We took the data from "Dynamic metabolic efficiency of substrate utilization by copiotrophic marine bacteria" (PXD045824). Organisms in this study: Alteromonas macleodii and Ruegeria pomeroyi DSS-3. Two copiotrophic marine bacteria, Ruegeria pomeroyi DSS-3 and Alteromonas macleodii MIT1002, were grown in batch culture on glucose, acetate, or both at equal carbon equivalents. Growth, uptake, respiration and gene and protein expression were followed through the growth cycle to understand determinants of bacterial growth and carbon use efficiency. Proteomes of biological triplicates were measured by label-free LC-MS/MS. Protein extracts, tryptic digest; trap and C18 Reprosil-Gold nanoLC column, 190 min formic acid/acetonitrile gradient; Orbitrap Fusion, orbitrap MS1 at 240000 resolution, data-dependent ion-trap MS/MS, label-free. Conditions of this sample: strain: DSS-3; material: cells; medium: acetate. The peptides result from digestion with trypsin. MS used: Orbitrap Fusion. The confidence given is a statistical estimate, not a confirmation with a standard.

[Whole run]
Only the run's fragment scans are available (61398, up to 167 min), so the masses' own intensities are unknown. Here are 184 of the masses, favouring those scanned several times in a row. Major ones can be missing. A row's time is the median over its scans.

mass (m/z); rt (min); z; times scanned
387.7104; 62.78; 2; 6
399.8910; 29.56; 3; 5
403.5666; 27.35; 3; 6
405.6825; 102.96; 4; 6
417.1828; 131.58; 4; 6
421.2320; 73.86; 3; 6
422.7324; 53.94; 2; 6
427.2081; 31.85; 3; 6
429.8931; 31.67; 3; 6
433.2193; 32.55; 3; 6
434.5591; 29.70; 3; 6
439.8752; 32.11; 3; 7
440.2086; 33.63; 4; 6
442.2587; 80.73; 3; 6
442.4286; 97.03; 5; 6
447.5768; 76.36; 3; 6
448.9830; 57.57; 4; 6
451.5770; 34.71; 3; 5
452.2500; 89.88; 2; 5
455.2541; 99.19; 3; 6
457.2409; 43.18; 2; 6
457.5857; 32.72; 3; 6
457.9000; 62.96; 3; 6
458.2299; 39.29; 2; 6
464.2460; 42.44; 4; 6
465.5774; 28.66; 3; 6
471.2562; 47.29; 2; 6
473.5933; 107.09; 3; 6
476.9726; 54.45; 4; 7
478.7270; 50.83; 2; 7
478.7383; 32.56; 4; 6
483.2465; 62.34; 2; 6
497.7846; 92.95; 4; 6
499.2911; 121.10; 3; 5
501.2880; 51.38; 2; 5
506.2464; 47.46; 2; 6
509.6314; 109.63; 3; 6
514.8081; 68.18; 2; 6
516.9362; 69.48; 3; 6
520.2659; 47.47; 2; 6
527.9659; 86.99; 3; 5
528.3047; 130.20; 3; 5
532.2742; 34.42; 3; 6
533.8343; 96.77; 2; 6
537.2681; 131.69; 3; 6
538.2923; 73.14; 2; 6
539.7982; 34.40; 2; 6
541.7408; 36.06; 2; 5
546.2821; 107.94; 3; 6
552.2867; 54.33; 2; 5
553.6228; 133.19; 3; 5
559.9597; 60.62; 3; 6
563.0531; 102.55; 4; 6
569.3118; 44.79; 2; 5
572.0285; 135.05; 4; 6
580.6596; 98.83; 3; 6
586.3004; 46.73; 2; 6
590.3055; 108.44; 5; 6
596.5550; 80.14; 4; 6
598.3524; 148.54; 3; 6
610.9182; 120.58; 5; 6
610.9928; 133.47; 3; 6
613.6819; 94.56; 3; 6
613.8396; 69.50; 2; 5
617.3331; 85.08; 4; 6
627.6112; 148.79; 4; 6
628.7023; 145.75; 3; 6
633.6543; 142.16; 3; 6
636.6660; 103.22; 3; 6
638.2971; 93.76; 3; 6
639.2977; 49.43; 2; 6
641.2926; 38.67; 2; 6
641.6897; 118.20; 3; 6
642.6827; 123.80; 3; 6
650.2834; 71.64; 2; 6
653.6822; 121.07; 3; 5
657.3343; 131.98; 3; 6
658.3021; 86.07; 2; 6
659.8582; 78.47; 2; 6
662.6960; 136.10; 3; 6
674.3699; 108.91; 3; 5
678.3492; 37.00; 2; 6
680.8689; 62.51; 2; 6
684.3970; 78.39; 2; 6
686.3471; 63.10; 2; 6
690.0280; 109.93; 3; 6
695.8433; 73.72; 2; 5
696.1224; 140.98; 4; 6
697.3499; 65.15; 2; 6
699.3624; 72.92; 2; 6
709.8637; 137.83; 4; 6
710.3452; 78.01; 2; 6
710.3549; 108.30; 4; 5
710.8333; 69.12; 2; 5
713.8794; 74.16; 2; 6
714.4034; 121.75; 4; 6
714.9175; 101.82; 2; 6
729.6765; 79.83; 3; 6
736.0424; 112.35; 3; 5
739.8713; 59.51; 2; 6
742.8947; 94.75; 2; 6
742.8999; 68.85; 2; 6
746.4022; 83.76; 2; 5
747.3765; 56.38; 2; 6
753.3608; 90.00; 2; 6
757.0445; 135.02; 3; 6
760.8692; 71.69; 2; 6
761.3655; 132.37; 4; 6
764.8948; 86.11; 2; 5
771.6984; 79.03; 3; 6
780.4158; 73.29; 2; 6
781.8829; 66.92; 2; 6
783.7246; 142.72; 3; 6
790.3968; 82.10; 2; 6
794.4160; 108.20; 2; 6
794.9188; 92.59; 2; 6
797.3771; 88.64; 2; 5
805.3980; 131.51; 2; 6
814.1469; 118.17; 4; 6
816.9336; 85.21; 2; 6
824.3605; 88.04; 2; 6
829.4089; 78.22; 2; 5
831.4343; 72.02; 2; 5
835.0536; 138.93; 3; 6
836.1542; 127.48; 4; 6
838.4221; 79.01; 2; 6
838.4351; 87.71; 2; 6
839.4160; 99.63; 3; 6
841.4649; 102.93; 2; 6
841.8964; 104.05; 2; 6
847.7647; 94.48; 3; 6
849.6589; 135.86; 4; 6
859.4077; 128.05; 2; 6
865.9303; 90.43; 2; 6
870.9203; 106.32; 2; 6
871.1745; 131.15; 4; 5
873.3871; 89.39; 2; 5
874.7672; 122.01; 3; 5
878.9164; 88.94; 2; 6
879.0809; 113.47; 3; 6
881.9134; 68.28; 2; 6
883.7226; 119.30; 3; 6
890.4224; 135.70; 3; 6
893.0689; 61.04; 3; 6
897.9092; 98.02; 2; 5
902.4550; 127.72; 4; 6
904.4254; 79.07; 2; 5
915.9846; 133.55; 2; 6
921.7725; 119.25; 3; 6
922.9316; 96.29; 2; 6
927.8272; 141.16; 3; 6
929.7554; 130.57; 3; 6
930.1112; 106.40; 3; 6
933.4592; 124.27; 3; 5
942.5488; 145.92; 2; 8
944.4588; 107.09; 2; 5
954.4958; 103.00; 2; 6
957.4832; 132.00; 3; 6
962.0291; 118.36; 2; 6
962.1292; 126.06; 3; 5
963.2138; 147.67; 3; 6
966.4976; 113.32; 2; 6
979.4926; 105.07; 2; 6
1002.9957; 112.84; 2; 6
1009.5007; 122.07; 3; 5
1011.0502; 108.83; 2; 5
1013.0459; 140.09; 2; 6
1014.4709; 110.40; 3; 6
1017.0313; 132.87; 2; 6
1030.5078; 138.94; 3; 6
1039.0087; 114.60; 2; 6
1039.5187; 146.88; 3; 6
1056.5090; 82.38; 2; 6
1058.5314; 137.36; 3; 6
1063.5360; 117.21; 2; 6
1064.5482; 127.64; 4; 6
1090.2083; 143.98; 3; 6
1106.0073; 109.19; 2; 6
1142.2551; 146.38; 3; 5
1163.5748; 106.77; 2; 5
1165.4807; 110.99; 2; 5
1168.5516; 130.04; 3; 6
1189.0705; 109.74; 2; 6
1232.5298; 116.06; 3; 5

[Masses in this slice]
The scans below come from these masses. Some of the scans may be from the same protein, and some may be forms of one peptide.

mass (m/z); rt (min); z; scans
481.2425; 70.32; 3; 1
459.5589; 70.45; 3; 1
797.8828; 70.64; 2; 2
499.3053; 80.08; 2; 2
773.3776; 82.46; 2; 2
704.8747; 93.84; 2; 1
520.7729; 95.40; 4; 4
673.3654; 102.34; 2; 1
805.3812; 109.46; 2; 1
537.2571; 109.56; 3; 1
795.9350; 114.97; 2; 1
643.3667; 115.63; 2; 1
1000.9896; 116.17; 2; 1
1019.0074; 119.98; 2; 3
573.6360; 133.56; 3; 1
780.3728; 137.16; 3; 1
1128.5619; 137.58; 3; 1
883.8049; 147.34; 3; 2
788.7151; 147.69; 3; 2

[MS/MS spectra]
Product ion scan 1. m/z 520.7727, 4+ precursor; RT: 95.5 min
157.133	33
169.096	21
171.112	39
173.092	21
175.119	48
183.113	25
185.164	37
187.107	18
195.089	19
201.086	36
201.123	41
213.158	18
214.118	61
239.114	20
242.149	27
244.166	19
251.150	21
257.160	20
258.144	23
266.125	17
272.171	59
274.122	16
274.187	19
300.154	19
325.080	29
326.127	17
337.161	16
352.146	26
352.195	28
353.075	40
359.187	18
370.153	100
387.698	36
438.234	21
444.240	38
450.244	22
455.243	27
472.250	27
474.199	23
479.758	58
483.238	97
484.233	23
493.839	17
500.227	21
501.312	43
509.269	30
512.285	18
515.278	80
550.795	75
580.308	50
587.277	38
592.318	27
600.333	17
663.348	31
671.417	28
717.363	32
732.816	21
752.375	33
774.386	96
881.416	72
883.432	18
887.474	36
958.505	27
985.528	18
First choice: MTHLPTAEVAAALGHAAYQK 0.99
Peak identities:
m/z 438.234: y3
m/z 509.269: y4
m/z 580.308: y5
m/z 717.363: y6
m/z 359.187: y6++
m/z 774.386: y7
m/z 387.698: y7++
m/z 887.474: y8
m/z 444.240: y8++
m/z 958.505: y9
m/z 479.758: y9++
m/z 515.278: y10++
m/z 550.795: y11++
m/z 600.333: y12++
m/z 370.153: b3
m/z 483.238: b4
m/z 752.375: b7
m/z 881.416: b8
m/z 257.160: y2-H2O
m/z 258.144: y2-NH3
m/z 352.146: b3-H2O
m/z 455.243: a4
m/z 171.112: int(VA)
m/z 173.092: int(TA)
m/z 195.089: int(GH)
m/z 201.086: int(AE)
m/z 214.118: int(AAA)
m/z 239.114: int(TH)
m/z 242.149: int(VAA)
m/z 251.150: int(HL)
m/z 266.125: int(GHA)
m/z 300.154: int(AEV)
m/z 337.161: int(GHAA)
m/z 352.195: int(THL)

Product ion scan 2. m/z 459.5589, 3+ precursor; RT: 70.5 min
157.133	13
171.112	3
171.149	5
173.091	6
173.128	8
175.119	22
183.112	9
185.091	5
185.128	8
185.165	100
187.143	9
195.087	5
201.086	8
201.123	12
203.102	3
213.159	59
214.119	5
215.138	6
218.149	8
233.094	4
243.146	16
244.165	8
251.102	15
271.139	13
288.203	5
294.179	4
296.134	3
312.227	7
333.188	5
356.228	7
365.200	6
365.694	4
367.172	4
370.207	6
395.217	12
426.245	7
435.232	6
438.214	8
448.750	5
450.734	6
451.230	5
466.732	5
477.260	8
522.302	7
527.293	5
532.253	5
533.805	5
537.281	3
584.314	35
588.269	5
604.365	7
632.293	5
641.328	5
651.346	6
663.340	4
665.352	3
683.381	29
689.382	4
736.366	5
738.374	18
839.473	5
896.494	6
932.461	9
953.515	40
First choice: IAEMGHSESFLR 0.99
Peak identities:
m/z 175.119: y1
m/z 288.203: y2
m/z 522.302: y4
m/z 651.346: y5
m/z 738.374: y6
m/z 932.461: y8
m/z 466.732: y8++
m/z 532.253: y9++
m/z 632.293: y11++
m/z 185.128: b2
m/z 157.133: a2
Probably mixed in: VLVIGGGVVGTHAAK, charge 3, m/z 459.94; its peaks: b2 213.159, y2 218.149, b3 312.227, y4 426.245, y5 527.293, y6 584.314, y7 683.381, y9 839.473, y10 896.494, y11 953.515

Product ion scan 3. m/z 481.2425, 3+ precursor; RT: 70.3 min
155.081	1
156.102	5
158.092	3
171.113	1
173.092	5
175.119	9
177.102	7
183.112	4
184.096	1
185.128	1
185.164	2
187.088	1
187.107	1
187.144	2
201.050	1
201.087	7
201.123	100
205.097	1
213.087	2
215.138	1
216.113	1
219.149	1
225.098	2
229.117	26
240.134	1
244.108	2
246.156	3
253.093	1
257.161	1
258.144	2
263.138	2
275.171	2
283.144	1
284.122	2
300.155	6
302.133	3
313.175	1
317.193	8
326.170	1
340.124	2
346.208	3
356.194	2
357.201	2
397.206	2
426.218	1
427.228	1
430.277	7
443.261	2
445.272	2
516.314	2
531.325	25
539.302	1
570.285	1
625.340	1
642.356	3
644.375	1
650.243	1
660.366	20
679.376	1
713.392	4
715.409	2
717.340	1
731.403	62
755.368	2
First choice: YFSHDIYAVAQK 0.90
Peak identities:
m/z 275.171: y2
m/z 346.208: y3
m/z 445.272: y4
m/z 516.314: y5
m/z 679.376: y6
m/z 257.161: y2-H2O
m/z 258.144: y2-NH3
m/z 283.144: a2

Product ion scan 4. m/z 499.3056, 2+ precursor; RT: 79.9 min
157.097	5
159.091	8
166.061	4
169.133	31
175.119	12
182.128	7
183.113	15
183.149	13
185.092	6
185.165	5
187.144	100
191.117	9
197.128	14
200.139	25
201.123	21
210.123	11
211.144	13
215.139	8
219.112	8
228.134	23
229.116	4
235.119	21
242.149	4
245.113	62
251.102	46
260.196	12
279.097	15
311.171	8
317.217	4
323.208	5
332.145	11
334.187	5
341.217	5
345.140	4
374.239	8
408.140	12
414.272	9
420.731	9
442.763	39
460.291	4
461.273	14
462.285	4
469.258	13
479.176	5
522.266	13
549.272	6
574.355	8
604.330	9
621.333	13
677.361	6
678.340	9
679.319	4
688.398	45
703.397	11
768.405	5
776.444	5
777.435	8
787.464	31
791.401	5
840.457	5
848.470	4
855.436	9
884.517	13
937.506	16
First choice: LPVNLSGGLK 0.99
Peak identities:
m/z 260.196: y2
m/z 317.217: y3
m/z 374.239: y4
m/z 461.273: y5
m/z 574.355: y6
m/z 688.398: y7
m/z 787.464: y8
m/z 884.517: y9
m/z 442.763: y9++
m/z 211.144: b2
m/z 183.149: a2
m/z 228.134: int(GGL)
m/z 311.171: int(PVN)
Probably mixed in: TIQVIPHVTNEIK, charge 3, m/z 497.96; its peaks: b2 215.139, y5 604.330, y6 703.397, y7 840.457, y8 937.506

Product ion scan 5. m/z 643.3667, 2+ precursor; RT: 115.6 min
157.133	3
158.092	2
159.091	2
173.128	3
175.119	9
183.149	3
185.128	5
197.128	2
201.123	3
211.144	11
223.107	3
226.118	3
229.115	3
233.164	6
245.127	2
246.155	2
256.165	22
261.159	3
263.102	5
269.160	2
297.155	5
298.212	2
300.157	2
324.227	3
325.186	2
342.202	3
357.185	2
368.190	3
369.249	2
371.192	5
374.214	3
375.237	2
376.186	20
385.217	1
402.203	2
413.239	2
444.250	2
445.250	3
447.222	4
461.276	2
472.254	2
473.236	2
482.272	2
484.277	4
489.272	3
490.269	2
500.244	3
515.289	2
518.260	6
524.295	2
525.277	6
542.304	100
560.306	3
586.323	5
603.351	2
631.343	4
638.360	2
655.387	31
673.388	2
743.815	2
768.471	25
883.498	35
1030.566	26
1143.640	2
First choice: AALFDLLPAGAAR 0.99
Peak identities:
m/z 175.119: y1
m/z 246.155: y2
m/z 374.214: y4
m/z 445.250: y5
m/z 542.304: y6
m/z 655.387: y7
m/z 768.471: y8
m/z 883.498: y9
m/z 1030.566: y10
m/z 1143.640: y11
m/z 256.165: b3
m/z 518.260: b5
m/z 631.343: b6
m/z 158.092: y1-NH3
m/z 357.185: y4-NH3
m/z 525.277: y6-NH3
m/z 638.360: y7-NH3
m/z 500.244: b5-H2O
m/z 490.269: a5
m/z 603.351: a6
m/z 157.133: int(AL-CO)
m/z 183.149: int(LP-CO)
m/z 185.128: int(AL)
m/z 211.144: int(LP)
m/z 226.118: int(PAG)
m/z 233.164: int(LF-CO)
m/z 261.159: int(LF)
m/z 263.102: int(FD)
m/z 297.155: int(PAGA)
m/z 324.227: int(LLP)
m/z 342.202: int(DLL)
m/z 368.190: int(PAGAA)
m/z 376.186: int(LFD)
m/z 447.222: int(ALFD)
m/z 489.272: int(LFDL)

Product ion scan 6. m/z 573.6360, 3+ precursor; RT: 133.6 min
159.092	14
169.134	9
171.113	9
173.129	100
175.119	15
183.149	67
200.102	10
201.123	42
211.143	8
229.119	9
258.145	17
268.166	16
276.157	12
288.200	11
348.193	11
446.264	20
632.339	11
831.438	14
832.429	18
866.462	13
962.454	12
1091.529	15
First choice: SLFAPIGAMAQWAVEK 0.90
Peak identities:
m/z 276.157: y2
m/z 446.264: y4
m/z 632.339: y5
m/z 831.438: y7
m/z 201.123: b2
m/z 348.193: b3
m/z 258.145: y2-H2O
m/z 173.129: a2
m/z 171.113: int(IG)
m/z 183.149: int(PI-CO)
m/z 200.102: int(AQ)
m/z 211.143: int(PI)
m/z 229.119: int(VE)
m/z 268.166: int(PIG)
m/z 159.092: immonium W

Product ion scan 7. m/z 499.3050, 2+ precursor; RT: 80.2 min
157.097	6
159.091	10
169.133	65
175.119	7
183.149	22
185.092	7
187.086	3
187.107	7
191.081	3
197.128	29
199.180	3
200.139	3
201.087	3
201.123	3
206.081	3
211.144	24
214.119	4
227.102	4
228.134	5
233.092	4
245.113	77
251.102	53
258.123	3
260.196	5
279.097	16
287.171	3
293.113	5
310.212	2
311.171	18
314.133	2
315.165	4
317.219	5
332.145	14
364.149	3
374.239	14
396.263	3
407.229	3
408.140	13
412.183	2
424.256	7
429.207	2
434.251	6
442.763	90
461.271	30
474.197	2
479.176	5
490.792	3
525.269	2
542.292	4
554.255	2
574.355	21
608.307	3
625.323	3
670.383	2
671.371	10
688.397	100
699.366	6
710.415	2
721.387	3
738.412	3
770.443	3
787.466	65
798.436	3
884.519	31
Same precursor as scan 4 and at about the same time. Shared peaks include scan 4's y3, y4, y5, y6, y7, y8, y9 and y9++.
First choice: LPVNLSGGLK 0.99
Peak identities:
m/z 260.196: y2
m/z 317.219: y3
m/z 374.239: y4
m/z 461.271: y5
m/z 574.355: y6
m/z 688.397: y7
m/z 787.466: y8
m/z 884.519: y9
m/z 442.763: y9++
m/z 211.144: b2
m/z 310.212: b3
m/z 424.256: b4
m/z 738.412: b8
m/z 670.383: y7-H2O
m/z 671.371: y7-NH3
m/z 770.443: y8-NH3
m/z 434.251: y9-NH3++
m/z 407.229: b4-NH3
m/z 721.387: b8-NH3
m/z 183.149: a2
m/z 396.263: a4
m/z 710.415: a8
m/z 490.792: prec-NH3++
m/z 169.133: int(PV-CO)
m/z 197.128: int(PV)
m/z 200.139: int(NL-CO)
m/z 201.123: int(LS)
m/z 214.119: int(VN)
m/z 228.134: int(NL)
m/z 311.171: int(PVN)
m/z 315.165: int(NLS)

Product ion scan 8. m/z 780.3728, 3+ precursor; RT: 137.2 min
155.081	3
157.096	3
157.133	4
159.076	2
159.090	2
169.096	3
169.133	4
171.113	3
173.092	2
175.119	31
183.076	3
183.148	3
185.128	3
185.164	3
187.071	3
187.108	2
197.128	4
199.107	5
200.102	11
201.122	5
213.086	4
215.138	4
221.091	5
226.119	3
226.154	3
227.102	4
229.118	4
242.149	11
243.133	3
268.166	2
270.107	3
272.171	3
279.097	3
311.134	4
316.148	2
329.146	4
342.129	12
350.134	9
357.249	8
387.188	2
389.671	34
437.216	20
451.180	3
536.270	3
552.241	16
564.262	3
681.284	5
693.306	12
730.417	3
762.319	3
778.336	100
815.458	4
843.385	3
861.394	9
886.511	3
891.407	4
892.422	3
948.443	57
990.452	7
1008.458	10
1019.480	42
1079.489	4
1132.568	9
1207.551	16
First choice: YGETLESVEAQIAGLPEDFDR 0.99
Peak identities:
m/z 175.119: y1
m/z 437.216: y3
m/z 552.241: y4
m/z 681.284: y5
m/z 778.336: y6
m/z 389.671: y6++
m/z 891.407: y7
m/z 948.443: y8
m/z 1019.480: y9
m/z 1132.568: y10
m/z 221.091: b2
m/z 350.134: b3
m/z 451.180: b4
m/z 564.262: b5
m/z 693.306: b6
m/z 1008.458: b9
m/z 1079.489: b10
m/z 1207.551: b11
m/z 762.319: b7-H2O
m/z 861.394: b8-H2O
m/z 990.452: b9-H2O
m/z 536.270: a5
m/z 157.133: int(IA-CO)
m/z 159.076: int(GE-CO)
m/z 169.096: int(SV-H2O)
m/z 171.113: int(GL)
m/z 185.128: int(IA)
m/z 187.071: int(GE)
m/z 187.108: int(SV)
m/z 197.128: int(TL-H2O)
m/z 199.107: int(PE-CO)
m/z 200.102: int(AQ)
m/z 201.122: int(VE-CO)
m/z 215.138: int(TL)
m/z 227.102: int(PE)
m/z 229.118: int(VE)
m/z 242.149: int(QI)
m/z 243.133: int(LE)
m/z 268.166: int(GLP)
m/z 311.134: int(EAQ-H2O)
m/z 316.148: int(ESV)
m/z 329.146: int(EAQ)
m/z 342.129: int(PED)
m/z 387.188: int(SVEA)

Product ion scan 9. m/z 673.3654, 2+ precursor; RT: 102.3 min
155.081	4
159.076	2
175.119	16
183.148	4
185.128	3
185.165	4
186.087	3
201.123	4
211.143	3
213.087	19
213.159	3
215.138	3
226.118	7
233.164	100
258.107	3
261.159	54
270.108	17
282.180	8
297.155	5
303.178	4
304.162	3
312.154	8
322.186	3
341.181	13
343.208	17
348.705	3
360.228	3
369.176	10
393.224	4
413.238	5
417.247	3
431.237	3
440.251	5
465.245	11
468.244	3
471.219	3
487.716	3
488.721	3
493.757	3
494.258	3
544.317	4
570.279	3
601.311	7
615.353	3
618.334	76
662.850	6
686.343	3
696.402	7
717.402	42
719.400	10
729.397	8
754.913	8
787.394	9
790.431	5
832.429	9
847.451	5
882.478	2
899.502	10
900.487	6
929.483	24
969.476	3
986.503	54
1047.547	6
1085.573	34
First choice: FIVGPDVPQAFR 0.99
Peak identities:
m/z 175.119: y1
m/z 322.186: y2
m/z 393.224: y3
m/z 618.334: y5
m/z 717.402: y6
m/z 832.429: y7
m/z 929.483: y8
m/z 465.245: y8++
m/z 986.503: y9
m/z 493.757: y9++
m/z 1085.573: y10
m/z 261.159: b2
m/z 360.228: b3
m/z 417.247: b4
m/z 601.311: y5-NH3
m/z 969.476: y9-NH3
m/z 233.164: a2
m/z 155.081: int(GP)
m/z 185.165: int(IV-CO)
m/z 213.087: int(PD)
m/z 213.159: int(IV)
m/z 226.118: int(PQ)
m/z 270.108: int(GPD)
m/z 297.155: int(PQA)
m/z 312.154: int(PDV)
m/z 369.176: int(VGPD)
m/z 494.258: y9++ iso1

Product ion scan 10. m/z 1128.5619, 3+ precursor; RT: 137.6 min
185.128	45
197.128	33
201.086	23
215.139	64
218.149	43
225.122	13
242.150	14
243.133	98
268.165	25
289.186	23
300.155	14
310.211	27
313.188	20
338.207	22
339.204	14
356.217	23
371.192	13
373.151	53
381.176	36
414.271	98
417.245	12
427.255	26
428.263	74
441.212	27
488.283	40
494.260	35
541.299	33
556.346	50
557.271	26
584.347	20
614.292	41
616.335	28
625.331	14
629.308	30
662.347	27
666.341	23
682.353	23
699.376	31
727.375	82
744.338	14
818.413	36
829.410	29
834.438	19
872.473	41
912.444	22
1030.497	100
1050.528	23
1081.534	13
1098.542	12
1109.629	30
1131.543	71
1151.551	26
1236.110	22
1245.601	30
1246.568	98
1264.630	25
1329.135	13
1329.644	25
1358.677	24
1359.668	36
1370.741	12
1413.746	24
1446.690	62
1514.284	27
First choice: AWDLAGLPAPGPEITAYTLSLDTPDAMQAQAAK 0.99
Peak identities:
m/z 218.149: y2
m/z 289.186: y3
m/z 417.245: y4
m/z 488.283: y5
m/z 616.335: y6
m/z 818.413: y8
m/z 1030.497: y10
m/z 1131.543: y11
m/z 1246.568: y12
m/z 1446.690: y14
m/z 912.444: y17++
m/z 373.151: b3
m/z 557.271: b5
m/z 614.292: b6
m/z 727.375: b7
m/z 1236.110: y24-H2O++
m/z 699.376: a7
m/z 242.150: int(LAG)
m/z 268.165: int(GLP)
m/z 300.155: int(DLA)
m/z 339.204: int(AGLP)
m/z 381.176: int(PGPE)
m/z 494.260: int(PGPEI)

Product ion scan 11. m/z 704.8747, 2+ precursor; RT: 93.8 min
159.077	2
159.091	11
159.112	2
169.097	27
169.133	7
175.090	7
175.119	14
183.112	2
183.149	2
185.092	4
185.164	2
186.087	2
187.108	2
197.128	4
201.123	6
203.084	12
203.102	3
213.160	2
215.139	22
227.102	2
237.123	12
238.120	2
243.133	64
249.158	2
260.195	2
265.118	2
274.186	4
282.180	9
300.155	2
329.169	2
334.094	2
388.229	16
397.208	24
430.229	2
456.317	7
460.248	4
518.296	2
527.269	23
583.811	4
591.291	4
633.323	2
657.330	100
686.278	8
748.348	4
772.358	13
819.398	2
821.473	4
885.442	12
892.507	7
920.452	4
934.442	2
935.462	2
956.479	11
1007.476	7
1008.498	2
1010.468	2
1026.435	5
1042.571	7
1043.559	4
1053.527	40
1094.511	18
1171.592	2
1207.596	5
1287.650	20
First choice: IEIPALDPGDAAAR 0.99
Peak identities:
m/z 175.119: y1
m/z 388.229: y4
m/z 657.330: y7
m/z 329.169: y7++
m/z 772.358: y8
m/z 885.442: y9
m/z 956.479: y10
m/z 1053.527: y11
m/z 527.269: y11++
m/z 583.811: y12++
m/z 243.133: b2
m/z 215.139: a2
m/z 169.097: int(PA)
m/z 282.180: int(IPA)
m/z 300.155: int(ALD)
m/z 397.208: int(PALD)
Probably mixed in: AMLSSTDLMGEVR, charge 2, m/z 705.34; its peaks: b2 203.084, y2 274.186, y4 460.248, y5 591.291, y7 819.398, y8 920.452, y9 1007.476, y10 1094.511, y11 1207.596

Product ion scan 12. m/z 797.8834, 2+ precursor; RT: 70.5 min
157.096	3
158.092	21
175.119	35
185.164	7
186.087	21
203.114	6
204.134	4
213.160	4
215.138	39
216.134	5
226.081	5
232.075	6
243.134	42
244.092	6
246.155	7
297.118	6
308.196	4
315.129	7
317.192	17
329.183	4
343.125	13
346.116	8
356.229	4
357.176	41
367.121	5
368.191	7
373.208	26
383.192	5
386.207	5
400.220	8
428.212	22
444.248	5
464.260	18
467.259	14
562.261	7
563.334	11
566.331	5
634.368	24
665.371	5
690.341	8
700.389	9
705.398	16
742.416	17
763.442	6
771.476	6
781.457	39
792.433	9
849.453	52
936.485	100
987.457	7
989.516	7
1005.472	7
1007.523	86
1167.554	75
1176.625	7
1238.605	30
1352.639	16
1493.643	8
First choice: LENAC(cam)ASGSAAVFAAR 0.99
Peak identities:
m/z 175.119: y1
m/z 246.155: y2
m/z 317.192: y3
m/z 464.260: y4
m/z 563.334: y5
m/z 634.368: y6
m/z 705.398: y7
m/z 792.433: y8
m/z 849.453: y9
m/z 936.485: y10
m/z 1007.523: y11
m/z 1167.554: y12
m/z 1238.605: y13
m/z 1352.639: y14
m/z 243.134: b2
m/z 357.176: b3
m/z 428.212: b4
m/z 158.092: y1-NH3
m/z 989.516: y11-H2O
m/z 215.138: a2
m/z 329.183: a3
m/z 400.220: a4
m/z 186.087: int(NA)
m/z 226.081: int(EN-H2O)
m/z 232.075: int(AC(cam))
m/z 244.092: int(EN)
m/z 297.118: int(ENA-H2O)
m/z 315.129: int(ENA)
m/z 346.116: int(NAC(cam))

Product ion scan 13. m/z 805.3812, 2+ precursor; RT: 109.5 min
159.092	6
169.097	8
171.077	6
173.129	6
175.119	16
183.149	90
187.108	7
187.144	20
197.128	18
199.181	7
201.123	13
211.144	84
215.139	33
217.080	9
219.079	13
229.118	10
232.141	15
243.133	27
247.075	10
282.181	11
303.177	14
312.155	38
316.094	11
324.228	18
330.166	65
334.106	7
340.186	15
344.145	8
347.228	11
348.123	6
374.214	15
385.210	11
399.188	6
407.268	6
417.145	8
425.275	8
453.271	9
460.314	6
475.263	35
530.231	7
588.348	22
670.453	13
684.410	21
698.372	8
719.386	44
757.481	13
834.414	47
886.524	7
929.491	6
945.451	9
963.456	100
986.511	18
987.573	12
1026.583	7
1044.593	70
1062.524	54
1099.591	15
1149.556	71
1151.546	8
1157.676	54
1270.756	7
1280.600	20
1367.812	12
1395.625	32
First choice: LTDMSVEDMITAAGR 0.99
Peak identities:
m/z 175.119: y1
m/z 232.141: y2
m/z 303.177: y3
m/z 374.214: y4
m/z 475.263: y5
m/z 588.348: y6
m/z 719.386: y7
m/z 834.414: y8
m/z 963.456: y9
m/z 1062.524: y10
m/z 1149.556: y11
m/z 1280.600: y12
m/z 1395.625: y13
m/z 215.139: b2
m/z 330.166: b3
m/z 945.451: y9-H2O
m/z 197.128: b2-H2O
m/z 312.155: b3-H2O
m/z 530.231: b5-H2O
m/z 187.144: a2
m/z 169.097: int(SV-H2O)
m/z 187.108: int(SV)
m/z 201.123: int(VE-CO)
m/z 217.080: int(TD)
m/z 219.079: int(MS)
m/z 229.118: int(VE)
m/z 247.075: int(DM)
m/z 316.094: int(DMS-H2O)
m/z 334.106: int(DMS)
m/z 344.145: int(VED)
m/z 348.123: int(TDM)
Probably mixed in: IEPIIGTESPLLTVK, charge 2, m/z 805.47; its peaks: b2 243.133, b3 340.186, y3 347.228, b4 453.271, y4 460.314, y6 670.453, y7 757.481, y8 886.524, y9 987.573, y10 1044.593, y11 1157.676, y12 1270.756, y13 1367.812

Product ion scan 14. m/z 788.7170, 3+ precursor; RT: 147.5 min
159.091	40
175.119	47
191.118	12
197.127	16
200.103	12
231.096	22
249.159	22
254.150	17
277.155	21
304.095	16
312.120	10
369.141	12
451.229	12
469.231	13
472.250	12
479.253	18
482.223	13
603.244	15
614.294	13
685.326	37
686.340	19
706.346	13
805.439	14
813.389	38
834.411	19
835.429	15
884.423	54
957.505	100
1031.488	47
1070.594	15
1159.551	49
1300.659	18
First choice: EEAGLSFPGVFAQFAQAYFER 0.90
Peak identities:
m/z 175.119: y1
m/z 451.229: y3
m/z 614.294: y4
m/z 685.326: y5
m/z 813.389: y6
m/z 884.423: y7
m/z 1031.488: y8
m/z 1159.551: y9
m/z 312.120: b3-H2O
m/z 369.141: b4-H2O
m/z 482.223: b5-H2O
m/z 231.096: a2
m/z 200.103: int(AQ)
m/z 254.150: int(PGV)

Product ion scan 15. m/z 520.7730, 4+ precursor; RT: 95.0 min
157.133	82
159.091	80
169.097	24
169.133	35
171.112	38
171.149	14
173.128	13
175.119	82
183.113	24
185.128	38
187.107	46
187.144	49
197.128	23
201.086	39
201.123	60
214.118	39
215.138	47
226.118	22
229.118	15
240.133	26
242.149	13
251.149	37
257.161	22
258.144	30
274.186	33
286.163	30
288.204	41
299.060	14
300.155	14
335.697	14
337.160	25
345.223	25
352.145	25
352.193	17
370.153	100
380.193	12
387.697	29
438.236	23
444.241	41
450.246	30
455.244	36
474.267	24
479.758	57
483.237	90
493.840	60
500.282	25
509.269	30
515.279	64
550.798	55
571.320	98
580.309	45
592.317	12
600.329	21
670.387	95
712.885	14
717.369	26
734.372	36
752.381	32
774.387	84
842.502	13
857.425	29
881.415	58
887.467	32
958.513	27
The same precursor as scan 1. Shared peaks include scan 1's y7++, y8, y8++, y9, y9++, y10++, y11++ and y12++.
First choice: MTHLPTAEVAAALGHAAYQK 0.99
Peak identities:
m/z 438.236: y3
m/z 509.269: y4
m/z 580.309: y5
m/z 717.369: y6
m/z 774.387: y7
m/z 387.697: y7++
m/z 887.467: y8
m/z 444.241: y8++
m/z 958.513: y9
m/z 479.758: y9++
m/z 515.279: y10++
m/z 550.798: y11++
m/z 600.329: y12++
m/z 370.153: b3
m/z 483.237: b4
m/z 752.381: b7
m/z 881.415: b8
m/z 257.161: y2-H2O
m/z 258.144: y2-NH3
m/z 352.145: b3-H2O
m/z 734.372: b7-H2O
m/z 455.244: a4
m/z 214.118: int(AAA)
m/z 242.149: int(VAA)
m/z 300.155: int(AEV)
m/z 337.160: int(GHAA)

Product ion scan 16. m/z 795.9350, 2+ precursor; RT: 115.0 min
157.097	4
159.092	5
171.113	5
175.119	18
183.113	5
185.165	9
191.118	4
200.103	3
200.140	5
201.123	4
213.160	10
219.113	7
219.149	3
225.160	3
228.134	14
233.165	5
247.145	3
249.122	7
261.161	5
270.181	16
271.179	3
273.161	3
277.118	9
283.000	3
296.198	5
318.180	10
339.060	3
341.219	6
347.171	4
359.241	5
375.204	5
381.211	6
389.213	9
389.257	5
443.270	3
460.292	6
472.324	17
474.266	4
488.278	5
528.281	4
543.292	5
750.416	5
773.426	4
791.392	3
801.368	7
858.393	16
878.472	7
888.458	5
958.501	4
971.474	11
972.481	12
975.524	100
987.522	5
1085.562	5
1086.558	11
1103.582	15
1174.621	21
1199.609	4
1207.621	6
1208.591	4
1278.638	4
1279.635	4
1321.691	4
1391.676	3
First choice: VGLFAQPGAYDALIR 0.99
Peak identities:
m/z 175.119: y1
m/z 472.324: y4
m/z 750.416: y6
m/z 878.472: y8
m/z 975.524: y9
m/z 1103.582: y10
m/z 1174.621: y11
m/z 1321.691: y12
m/z 157.097: b2
m/z 270.181: b3
m/z 271.179: y2-NH3
m/z 958.501: y9-NH3
m/z 1086.558: y10-NH3
m/z 543.292: y10-H2O++
m/z 171.113: int(GL)
m/z 191.118: int(FA-CO)
m/z 200.103: int(AQ)
m/z 219.113: int(FA)
m/z 233.165: int(LF-CO)
m/z 261.161: int(LF)
m/z 318.180: int(GLF)
m/z 347.171: int(FAQ)
Probably mixed in: EFLNILGPDDDIAR, charge 2, m/z 794.40; its peaks: b2 277.118, y3 359.241, y4 474.266, y7 801.368, y8 858.393, y9 971.474

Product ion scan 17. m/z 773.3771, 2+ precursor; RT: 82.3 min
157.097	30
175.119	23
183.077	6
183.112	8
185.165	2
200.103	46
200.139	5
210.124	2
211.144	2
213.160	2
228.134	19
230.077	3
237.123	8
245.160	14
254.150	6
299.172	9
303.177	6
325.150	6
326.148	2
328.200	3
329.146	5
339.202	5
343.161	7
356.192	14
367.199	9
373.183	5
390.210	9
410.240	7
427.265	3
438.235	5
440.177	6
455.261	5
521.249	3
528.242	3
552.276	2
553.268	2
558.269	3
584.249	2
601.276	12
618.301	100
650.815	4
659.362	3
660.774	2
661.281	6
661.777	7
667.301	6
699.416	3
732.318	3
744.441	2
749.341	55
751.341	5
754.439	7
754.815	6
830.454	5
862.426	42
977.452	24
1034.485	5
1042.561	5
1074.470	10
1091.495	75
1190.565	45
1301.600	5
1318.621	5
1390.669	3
First choice: GVAQVNDIMPMSQR 0.99
Peak identities:
m/z 175.119: y1
m/z 303.177: y2
m/z 390.210: y3
m/z 521.249: y4
m/z 618.301: y5
m/z 749.341: y6
m/z 862.426: y7
m/z 977.452: y8
m/z 1091.495: y9
m/z 1190.565: y10
m/z 1318.621: y11
m/z 157.097: b2
m/z 228.134: b3
m/z 356.192: b4
m/z 455.261: b5
m/z 373.183: y3-NH3
m/z 601.276: y5-NH3
m/z 732.318: y6-NH3
m/z 1074.470: y9-NH3
m/z 1301.600: y11-NH3
m/z 650.815: y11-H2O++
m/z 210.124: b3-H2O
m/z 438.235: b5-NH3
m/z 552.276: b6-NH3
m/z 667.301: b7-NH3
m/z 200.139: a3
m/z 328.200: a4
m/z 427.265: a5
m/z 200.103: int(AQ)
m/z 230.077: int(ND)
m/z 299.172: int(VAQ)
m/z 329.146: int(VND)
m/z 343.161: int(NDI)

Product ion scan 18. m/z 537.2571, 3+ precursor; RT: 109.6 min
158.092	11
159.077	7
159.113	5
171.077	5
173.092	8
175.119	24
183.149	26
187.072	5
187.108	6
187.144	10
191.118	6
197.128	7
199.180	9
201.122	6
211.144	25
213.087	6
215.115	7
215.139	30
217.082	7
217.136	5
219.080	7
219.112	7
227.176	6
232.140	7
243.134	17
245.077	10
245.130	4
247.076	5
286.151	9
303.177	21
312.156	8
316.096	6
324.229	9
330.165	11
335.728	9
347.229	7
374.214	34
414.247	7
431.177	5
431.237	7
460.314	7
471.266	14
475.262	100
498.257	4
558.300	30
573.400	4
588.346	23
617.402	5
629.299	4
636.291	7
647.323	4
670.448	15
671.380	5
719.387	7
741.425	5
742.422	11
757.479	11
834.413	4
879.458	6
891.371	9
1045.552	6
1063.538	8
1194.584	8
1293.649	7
Same neutral mass as scan 13, at another charge and at about the same time. Shared peaks include scan 13's y1, y2, y3, y4, y5, y6, y7 and y8.
First choice: LTDMSVEDMITAAGR 0.99
Peak identities:
m/z 175.119: y1
m/z 232.140: y2
m/z 303.177: y3
m/z 374.214: y4
m/z 475.262: y5
m/z 588.346: y6
m/z 719.387: y7
m/z 834.413: y8
m/z 215.139: b2
m/z 330.165: b3
m/z 891.371: b8
m/z 158.092: y1-NH3
m/z 215.115: y2-NH3
m/z 286.151: y3-NH3
m/z 197.128: b2-H2O
m/z 312.156: b3-H2O
m/z 629.299: b6-H2O
m/z 187.144: a2
m/z 159.113: int(SV-CO)
m/z 173.092: int(TA)
m/z 187.108: int(SV)
m/z 217.082: int(TD)
m/z 217.136: int(MI-CO)
m/z 219.080: int(MS)
m/z 245.077: int(ED)
m/z 245.130: int(MI)
m/z 247.076: int(DM)
m/z 431.177: int(SVED)
Probably mixed in: LLETGHLDPSMVIALSGPAAR, charge 4, m/z 537.79; its peaks: b2 227.176, y4 414.247, y5 471.266, y6 558.300, y7 671.380, y8 742.422, b8 879.458, b10 1063.538, b11 1194.584, b12 1293.649

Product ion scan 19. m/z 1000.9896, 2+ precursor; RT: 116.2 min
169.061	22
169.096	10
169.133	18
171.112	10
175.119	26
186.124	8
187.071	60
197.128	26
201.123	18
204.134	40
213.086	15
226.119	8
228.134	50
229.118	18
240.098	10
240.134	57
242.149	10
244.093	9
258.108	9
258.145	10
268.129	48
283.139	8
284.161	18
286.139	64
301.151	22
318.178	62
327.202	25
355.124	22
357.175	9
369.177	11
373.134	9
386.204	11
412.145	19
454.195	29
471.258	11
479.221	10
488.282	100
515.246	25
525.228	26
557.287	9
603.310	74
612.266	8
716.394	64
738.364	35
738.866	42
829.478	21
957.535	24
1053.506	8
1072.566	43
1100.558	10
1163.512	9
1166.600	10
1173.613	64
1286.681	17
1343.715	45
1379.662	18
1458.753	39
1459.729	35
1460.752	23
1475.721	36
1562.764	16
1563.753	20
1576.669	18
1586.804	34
First choice: EGVEGADGLTDQLLDGLNGK 0.99
Peak identities:
m/z 204.134: y2
m/z 318.178: y3
m/z 488.282: y5
m/z 603.310: y6
m/z 716.394: y7
m/z 829.478: y8
m/z 957.535: y9
m/z 1072.566: y10
m/z 1173.613: y11
m/z 1343.715: y13
m/z 1458.753: y14
m/z 1586.804: y16
m/z 187.071: b2
m/z 286.139: b3
m/z 186.124: y2-H2O
m/z 301.151: y3-NH3
m/z 471.258: y5-NH3
m/z 169.061: b2-H2O
m/z 268.129: b3-H2O
m/z 454.195: b5-H2O
m/z 525.228: b6-H2O
m/z 258.145: a3
m/z 171.112: int(GL)
m/z 201.123: int(VE-CO)
m/z 228.134: int(LN)
m/z 229.118: int(VE)
m/z 240.098: int(EGA-H2O)
m/z 242.149: int(QL)
m/z 244.093: int(DQ)
m/z 258.108: int(EGA)
m/z 357.175: int(DQL)
m/z 373.134: int(EGAD)

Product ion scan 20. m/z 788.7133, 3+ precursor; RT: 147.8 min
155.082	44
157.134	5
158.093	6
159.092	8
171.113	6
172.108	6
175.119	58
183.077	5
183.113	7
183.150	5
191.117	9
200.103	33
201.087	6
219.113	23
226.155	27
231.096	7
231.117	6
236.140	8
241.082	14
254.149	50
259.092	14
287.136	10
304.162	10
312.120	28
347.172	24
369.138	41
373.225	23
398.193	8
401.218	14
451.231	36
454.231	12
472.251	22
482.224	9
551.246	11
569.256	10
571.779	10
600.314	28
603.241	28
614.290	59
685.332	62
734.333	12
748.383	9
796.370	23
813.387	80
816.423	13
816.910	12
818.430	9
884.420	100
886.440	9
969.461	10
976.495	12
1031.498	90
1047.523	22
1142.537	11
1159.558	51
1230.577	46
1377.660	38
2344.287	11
Same precursor as scan 14 and at about the same time. Shared peaks include that scan's y1, y3, y4, y5, y6, y7, y8 and y9.
First choice: EEAGLSFPGVFAQFAQAYFER 0.99
Peak identities:
m/z 175.119: y1
m/z 304.162: y2
m/z 451.231: y3
m/z 614.290: y4
m/z 685.332: y5
m/z 813.387: y6
m/z 884.420: y7
m/z 1031.498: y8
m/z 1159.558: y9
m/z 1230.577: y10
m/z 1377.660: y11
m/z 259.092: b2
m/z 734.333: b7
m/z 158.093: y1-NH3
m/z 287.136: y2-NH3
m/z 796.370: y6-NH3
m/z 398.193: y6-H2O++
m/z 1142.537: y9-NH3
m/z 241.082: b2-H2O
m/z 312.120: b3-H2O
m/z 369.138: b4-H2O
m/z 482.224: b5-H2O
m/z 569.256: b6-H2O
m/z 969.461: b10-H2O
m/z 231.096: a2
m/z 155.082: int(PG)
m/z 171.113: int(GL)
m/z 172.108: int(AQ-CO)
m/z 183.077: int(EA-H2O)
m/z 191.117: int(FA-CO)
m/z 200.103: int(AQ)
m/z 201.087: int(EA)
m/z 219.113: int(FA)
m/z 254.149: int(PGV)
m/z 347.172: int(FAQ)
m/z 401.218: int(FPGV)
m/z 600.314: int(PGVFAQ)

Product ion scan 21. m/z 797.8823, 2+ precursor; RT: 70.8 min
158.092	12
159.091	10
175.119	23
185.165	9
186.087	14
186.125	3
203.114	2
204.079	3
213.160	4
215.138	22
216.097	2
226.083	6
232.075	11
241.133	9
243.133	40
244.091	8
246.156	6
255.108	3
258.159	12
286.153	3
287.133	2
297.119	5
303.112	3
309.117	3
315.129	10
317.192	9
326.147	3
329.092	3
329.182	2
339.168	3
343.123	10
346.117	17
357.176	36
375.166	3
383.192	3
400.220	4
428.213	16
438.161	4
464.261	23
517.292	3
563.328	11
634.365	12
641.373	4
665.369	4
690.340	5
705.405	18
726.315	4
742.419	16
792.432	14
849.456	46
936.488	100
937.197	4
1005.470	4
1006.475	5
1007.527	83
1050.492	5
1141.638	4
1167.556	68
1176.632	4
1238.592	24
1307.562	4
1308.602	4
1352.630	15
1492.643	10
Same precursor as scan 12 and at about the same time. Recurring here: that scan's y7, y8, y9, y10, y11, y12, y13 and y14.
First choice: LENAC(cam)ASGSAAVFAAR 0.99
Peak identities:
m/z 175.119: y1
m/z 246.156: y2
m/z 317.192: y3
m/z 464.261: y4
m/z 563.328: y5
m/z 634.365: y6
m/z 705.405: y7
m/z 792.432: y8
m/z 849.456: y9
m/z 936.488: y10
m/z 1007.527: y11
m/z 1167.556: y12
m/z 1238.592: y13
m/z 1352.630: y14
m/z 243.133: b2
m/z 357.176: b3
m/z 428.213: b4
m/z 158.092: y1-NH3
m/z 339.168: b3-H2O
m/z 215.138: a2
m/z 329.182: a3
m/z 400.220: a4
m/z 186.087: int(NA)
m/z 204.079: int(AC(cam)-CO)
m/z 216.097: int(ASG)
m/z 226.083: int(EN-H2O)
m/z 232.075: int(AC(cam))
m/z 244.091: int(EN)
m/z 287.133: int(GSAA)
m/z 297.119: int(ENA-H2O)
m/z 303.112: int(AC(cam)A)
m/z 315.129: int(ENA)
m/z 346.117: int(NAC(cam))

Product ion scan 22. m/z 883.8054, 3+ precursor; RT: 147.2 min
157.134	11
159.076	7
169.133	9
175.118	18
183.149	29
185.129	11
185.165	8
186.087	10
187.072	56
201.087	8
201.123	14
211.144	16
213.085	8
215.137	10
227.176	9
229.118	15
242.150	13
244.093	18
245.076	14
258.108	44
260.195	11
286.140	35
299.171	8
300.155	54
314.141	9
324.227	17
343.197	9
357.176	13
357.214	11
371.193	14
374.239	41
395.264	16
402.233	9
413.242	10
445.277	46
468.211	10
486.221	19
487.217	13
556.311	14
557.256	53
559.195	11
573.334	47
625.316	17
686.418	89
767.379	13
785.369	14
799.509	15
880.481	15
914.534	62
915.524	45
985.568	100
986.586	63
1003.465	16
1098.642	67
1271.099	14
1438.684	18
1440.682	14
First choice: ADLGEAPILANEDEIIADIIQANLK 0.99
Peak identities:
m/z 260.195: y2
m/z 374.239: y3
m/z 445.277: y4
m/z 573.334: y5
m/z 686.418: y6
m/z 799.509: y7
m/z 914.534: y8
m/z 985.568: y9
m/z 1098.642: y10
m/z 187.072: b2
m/z 300.155: b3
m/z 357.176: b4
m/z 486.221: b5
m/z 557.256: b6
m/z 767.379: b8
m/z 880.481: b9
m/z 1438.684: b14
m/z 357.214: y3-NH3
m/z 556.311: y5-NH3
m/z 468.211: b5-H2O
m/z 159.076: a2
m/z 157.134: int(LA-CO)
m/z 183.149: int(PI-CO)
m/z 185.129: int(LA)
m/z 186.087: int(AN)
m/z 201.087: int(EA)
m/z 201.123: int(DL-CO)
m/z 211.144: int(PI)
m/z 227.176: int(IL)
m/z 229.118: int(DL)
m/z 242.150: int(IQ)
m/z 244.093: int(NE)
m/z 245.076: int(ED)
m/z 258.108: int(GEA)
m/z 286.140: int(DLG)
m/z 299.171: int(LAN)
m/z 324.227: int(PIL)
m/z 371.193: int(LGEA)
m/z 395.264: int(APIL)
m/z 413.242: int(IIAD)

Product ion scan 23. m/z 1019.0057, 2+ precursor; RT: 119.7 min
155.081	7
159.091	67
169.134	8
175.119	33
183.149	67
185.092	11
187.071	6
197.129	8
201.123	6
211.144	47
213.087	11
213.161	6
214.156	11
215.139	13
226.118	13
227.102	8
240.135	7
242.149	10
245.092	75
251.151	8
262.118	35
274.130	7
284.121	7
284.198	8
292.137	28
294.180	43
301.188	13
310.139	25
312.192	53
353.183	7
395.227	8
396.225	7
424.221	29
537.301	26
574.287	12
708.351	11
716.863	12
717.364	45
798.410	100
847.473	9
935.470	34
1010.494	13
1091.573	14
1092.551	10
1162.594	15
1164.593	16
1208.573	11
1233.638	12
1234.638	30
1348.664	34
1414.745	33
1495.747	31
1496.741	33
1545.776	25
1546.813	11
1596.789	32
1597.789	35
First choice: ETPLTFDAAGVHPPSAALWG 0.99
Peak identities:
m/z 262.118: y2
m/z 798.410: y8
m/z 935.470: y9
m/z 1091.573: y11
m/z 1162.594: y12
m/z 1233.638: y13
m/z 1348.664: y14
m/z 1495.747: y15
m/z 1596.789: y16
m/z 717.364: b14++
m/z 213.087: b2-H2O
m/z 310.139: b3-H2O
m/z 708.351: b14-H2O++
m/z 1010.494: prec-NH3++
m/z 294.180: int(TPL-H2O)
m/z 312.192: int(TPL)
m/z 353.183: int(PPSA)
m/z 424.221: int(PPSAA)
m/z 537.301: int(PPSAAL)
m/z 574.287: int(PLTFD)
m/z 159.091: immonium W
m/z 1496.741: y15 iso1
m/z 1597.789: y16 iso1

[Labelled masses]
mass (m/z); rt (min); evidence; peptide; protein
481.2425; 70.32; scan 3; YFSHDIYAVAQK; Catalase (Q5LRE6)
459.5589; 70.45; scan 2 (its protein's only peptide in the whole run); IAEMGHSESFLR; Cyclopropane-fatty-acyl-phospholipid synthase, putative (Q5LTD1) (rests on one peptide)
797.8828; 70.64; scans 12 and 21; LENAC(cam)ASGSAAVFAAR; Thiolase family protein (Q5LUP0)
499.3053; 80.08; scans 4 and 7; LPVNLSGGLK; Thiolase family protein (Q5LUP0)
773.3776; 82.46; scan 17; GVAQVNDIMPMSQR; Thiolase family protein (Q5LUP0)
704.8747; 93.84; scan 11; IEIPALDPGDAAAR; Catalase (Q5LRE6)
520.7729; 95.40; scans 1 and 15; MTHLPTAEVAAALGHAAYQK; Thiolase family protein (Q5LUP0)
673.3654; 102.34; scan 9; FIVGPDVPQAFR; Catalase (Q5LRE6)
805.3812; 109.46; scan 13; LTDMSVEDMITAAGR; Thiolase family protein (Q5LUP0)
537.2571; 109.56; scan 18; LTDMSVEDMITAAGR; Thiolase family protein (Q5LUP0)
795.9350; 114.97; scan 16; VGLFAQPGAYDALIR; Catalase (Q5LRE6)
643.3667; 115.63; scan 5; AALFDLLPAGAAR; Dipeptide epimerase (Q5LMF7)
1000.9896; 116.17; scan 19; EGVEGADGLTDQLLDGLNGK; Catalase (Q5LRE6)
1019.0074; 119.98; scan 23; ETPLTFDAAGVHPPSAALWG; Dipeptide epimerase (Q5LMF7)
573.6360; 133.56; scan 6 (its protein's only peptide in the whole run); SLFAPIGAMAQWAVEK; Transcriptional regulator, putative (Q5LLC3) (rests on one peptide)
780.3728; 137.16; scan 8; YGETLESVEAQIAGLPEDFDR; Dipeptide epimerase (Q5LMF7)
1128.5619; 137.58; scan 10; AWDLAGLPAPGPEITAYTLSLDTPDAMQAQAAK; Dipeptide epimerase (Q5LMF7)
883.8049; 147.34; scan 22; ADLGEAPILANEDEIIADIIQANLK; Catalase (Q5LRE6)
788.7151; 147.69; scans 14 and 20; EEAGLSFPGVFAQFAQAYFER; Thiolase family protein (Q5LUP0)

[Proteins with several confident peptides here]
- Scans 1, 4, 7, 12, 13, 14, 15, 17, 18, 20 and 21: 6 peptides of Thiolase family protein (SPO1013, Q5LUP0). These scans cover residues 15-29, 79-94, 113-153, 237-250 and 319-328 of its 386 residues.
- Scans 3, 9, 11, 16, 19 and 22: 6 peptides of Catalase (SPO2184, Q5LRE6). These scans cover residues 6-30, 56-82, 177-188, 232-251 and 290-303 of its 350 residues.
- Scans 5, 8, 10 and 23: 4 peptides of Dipeptide epimerase (SPO3606, Q5LMF7). These scans cover residues 50-83, 102-134 and 302-321 of its 321 residues.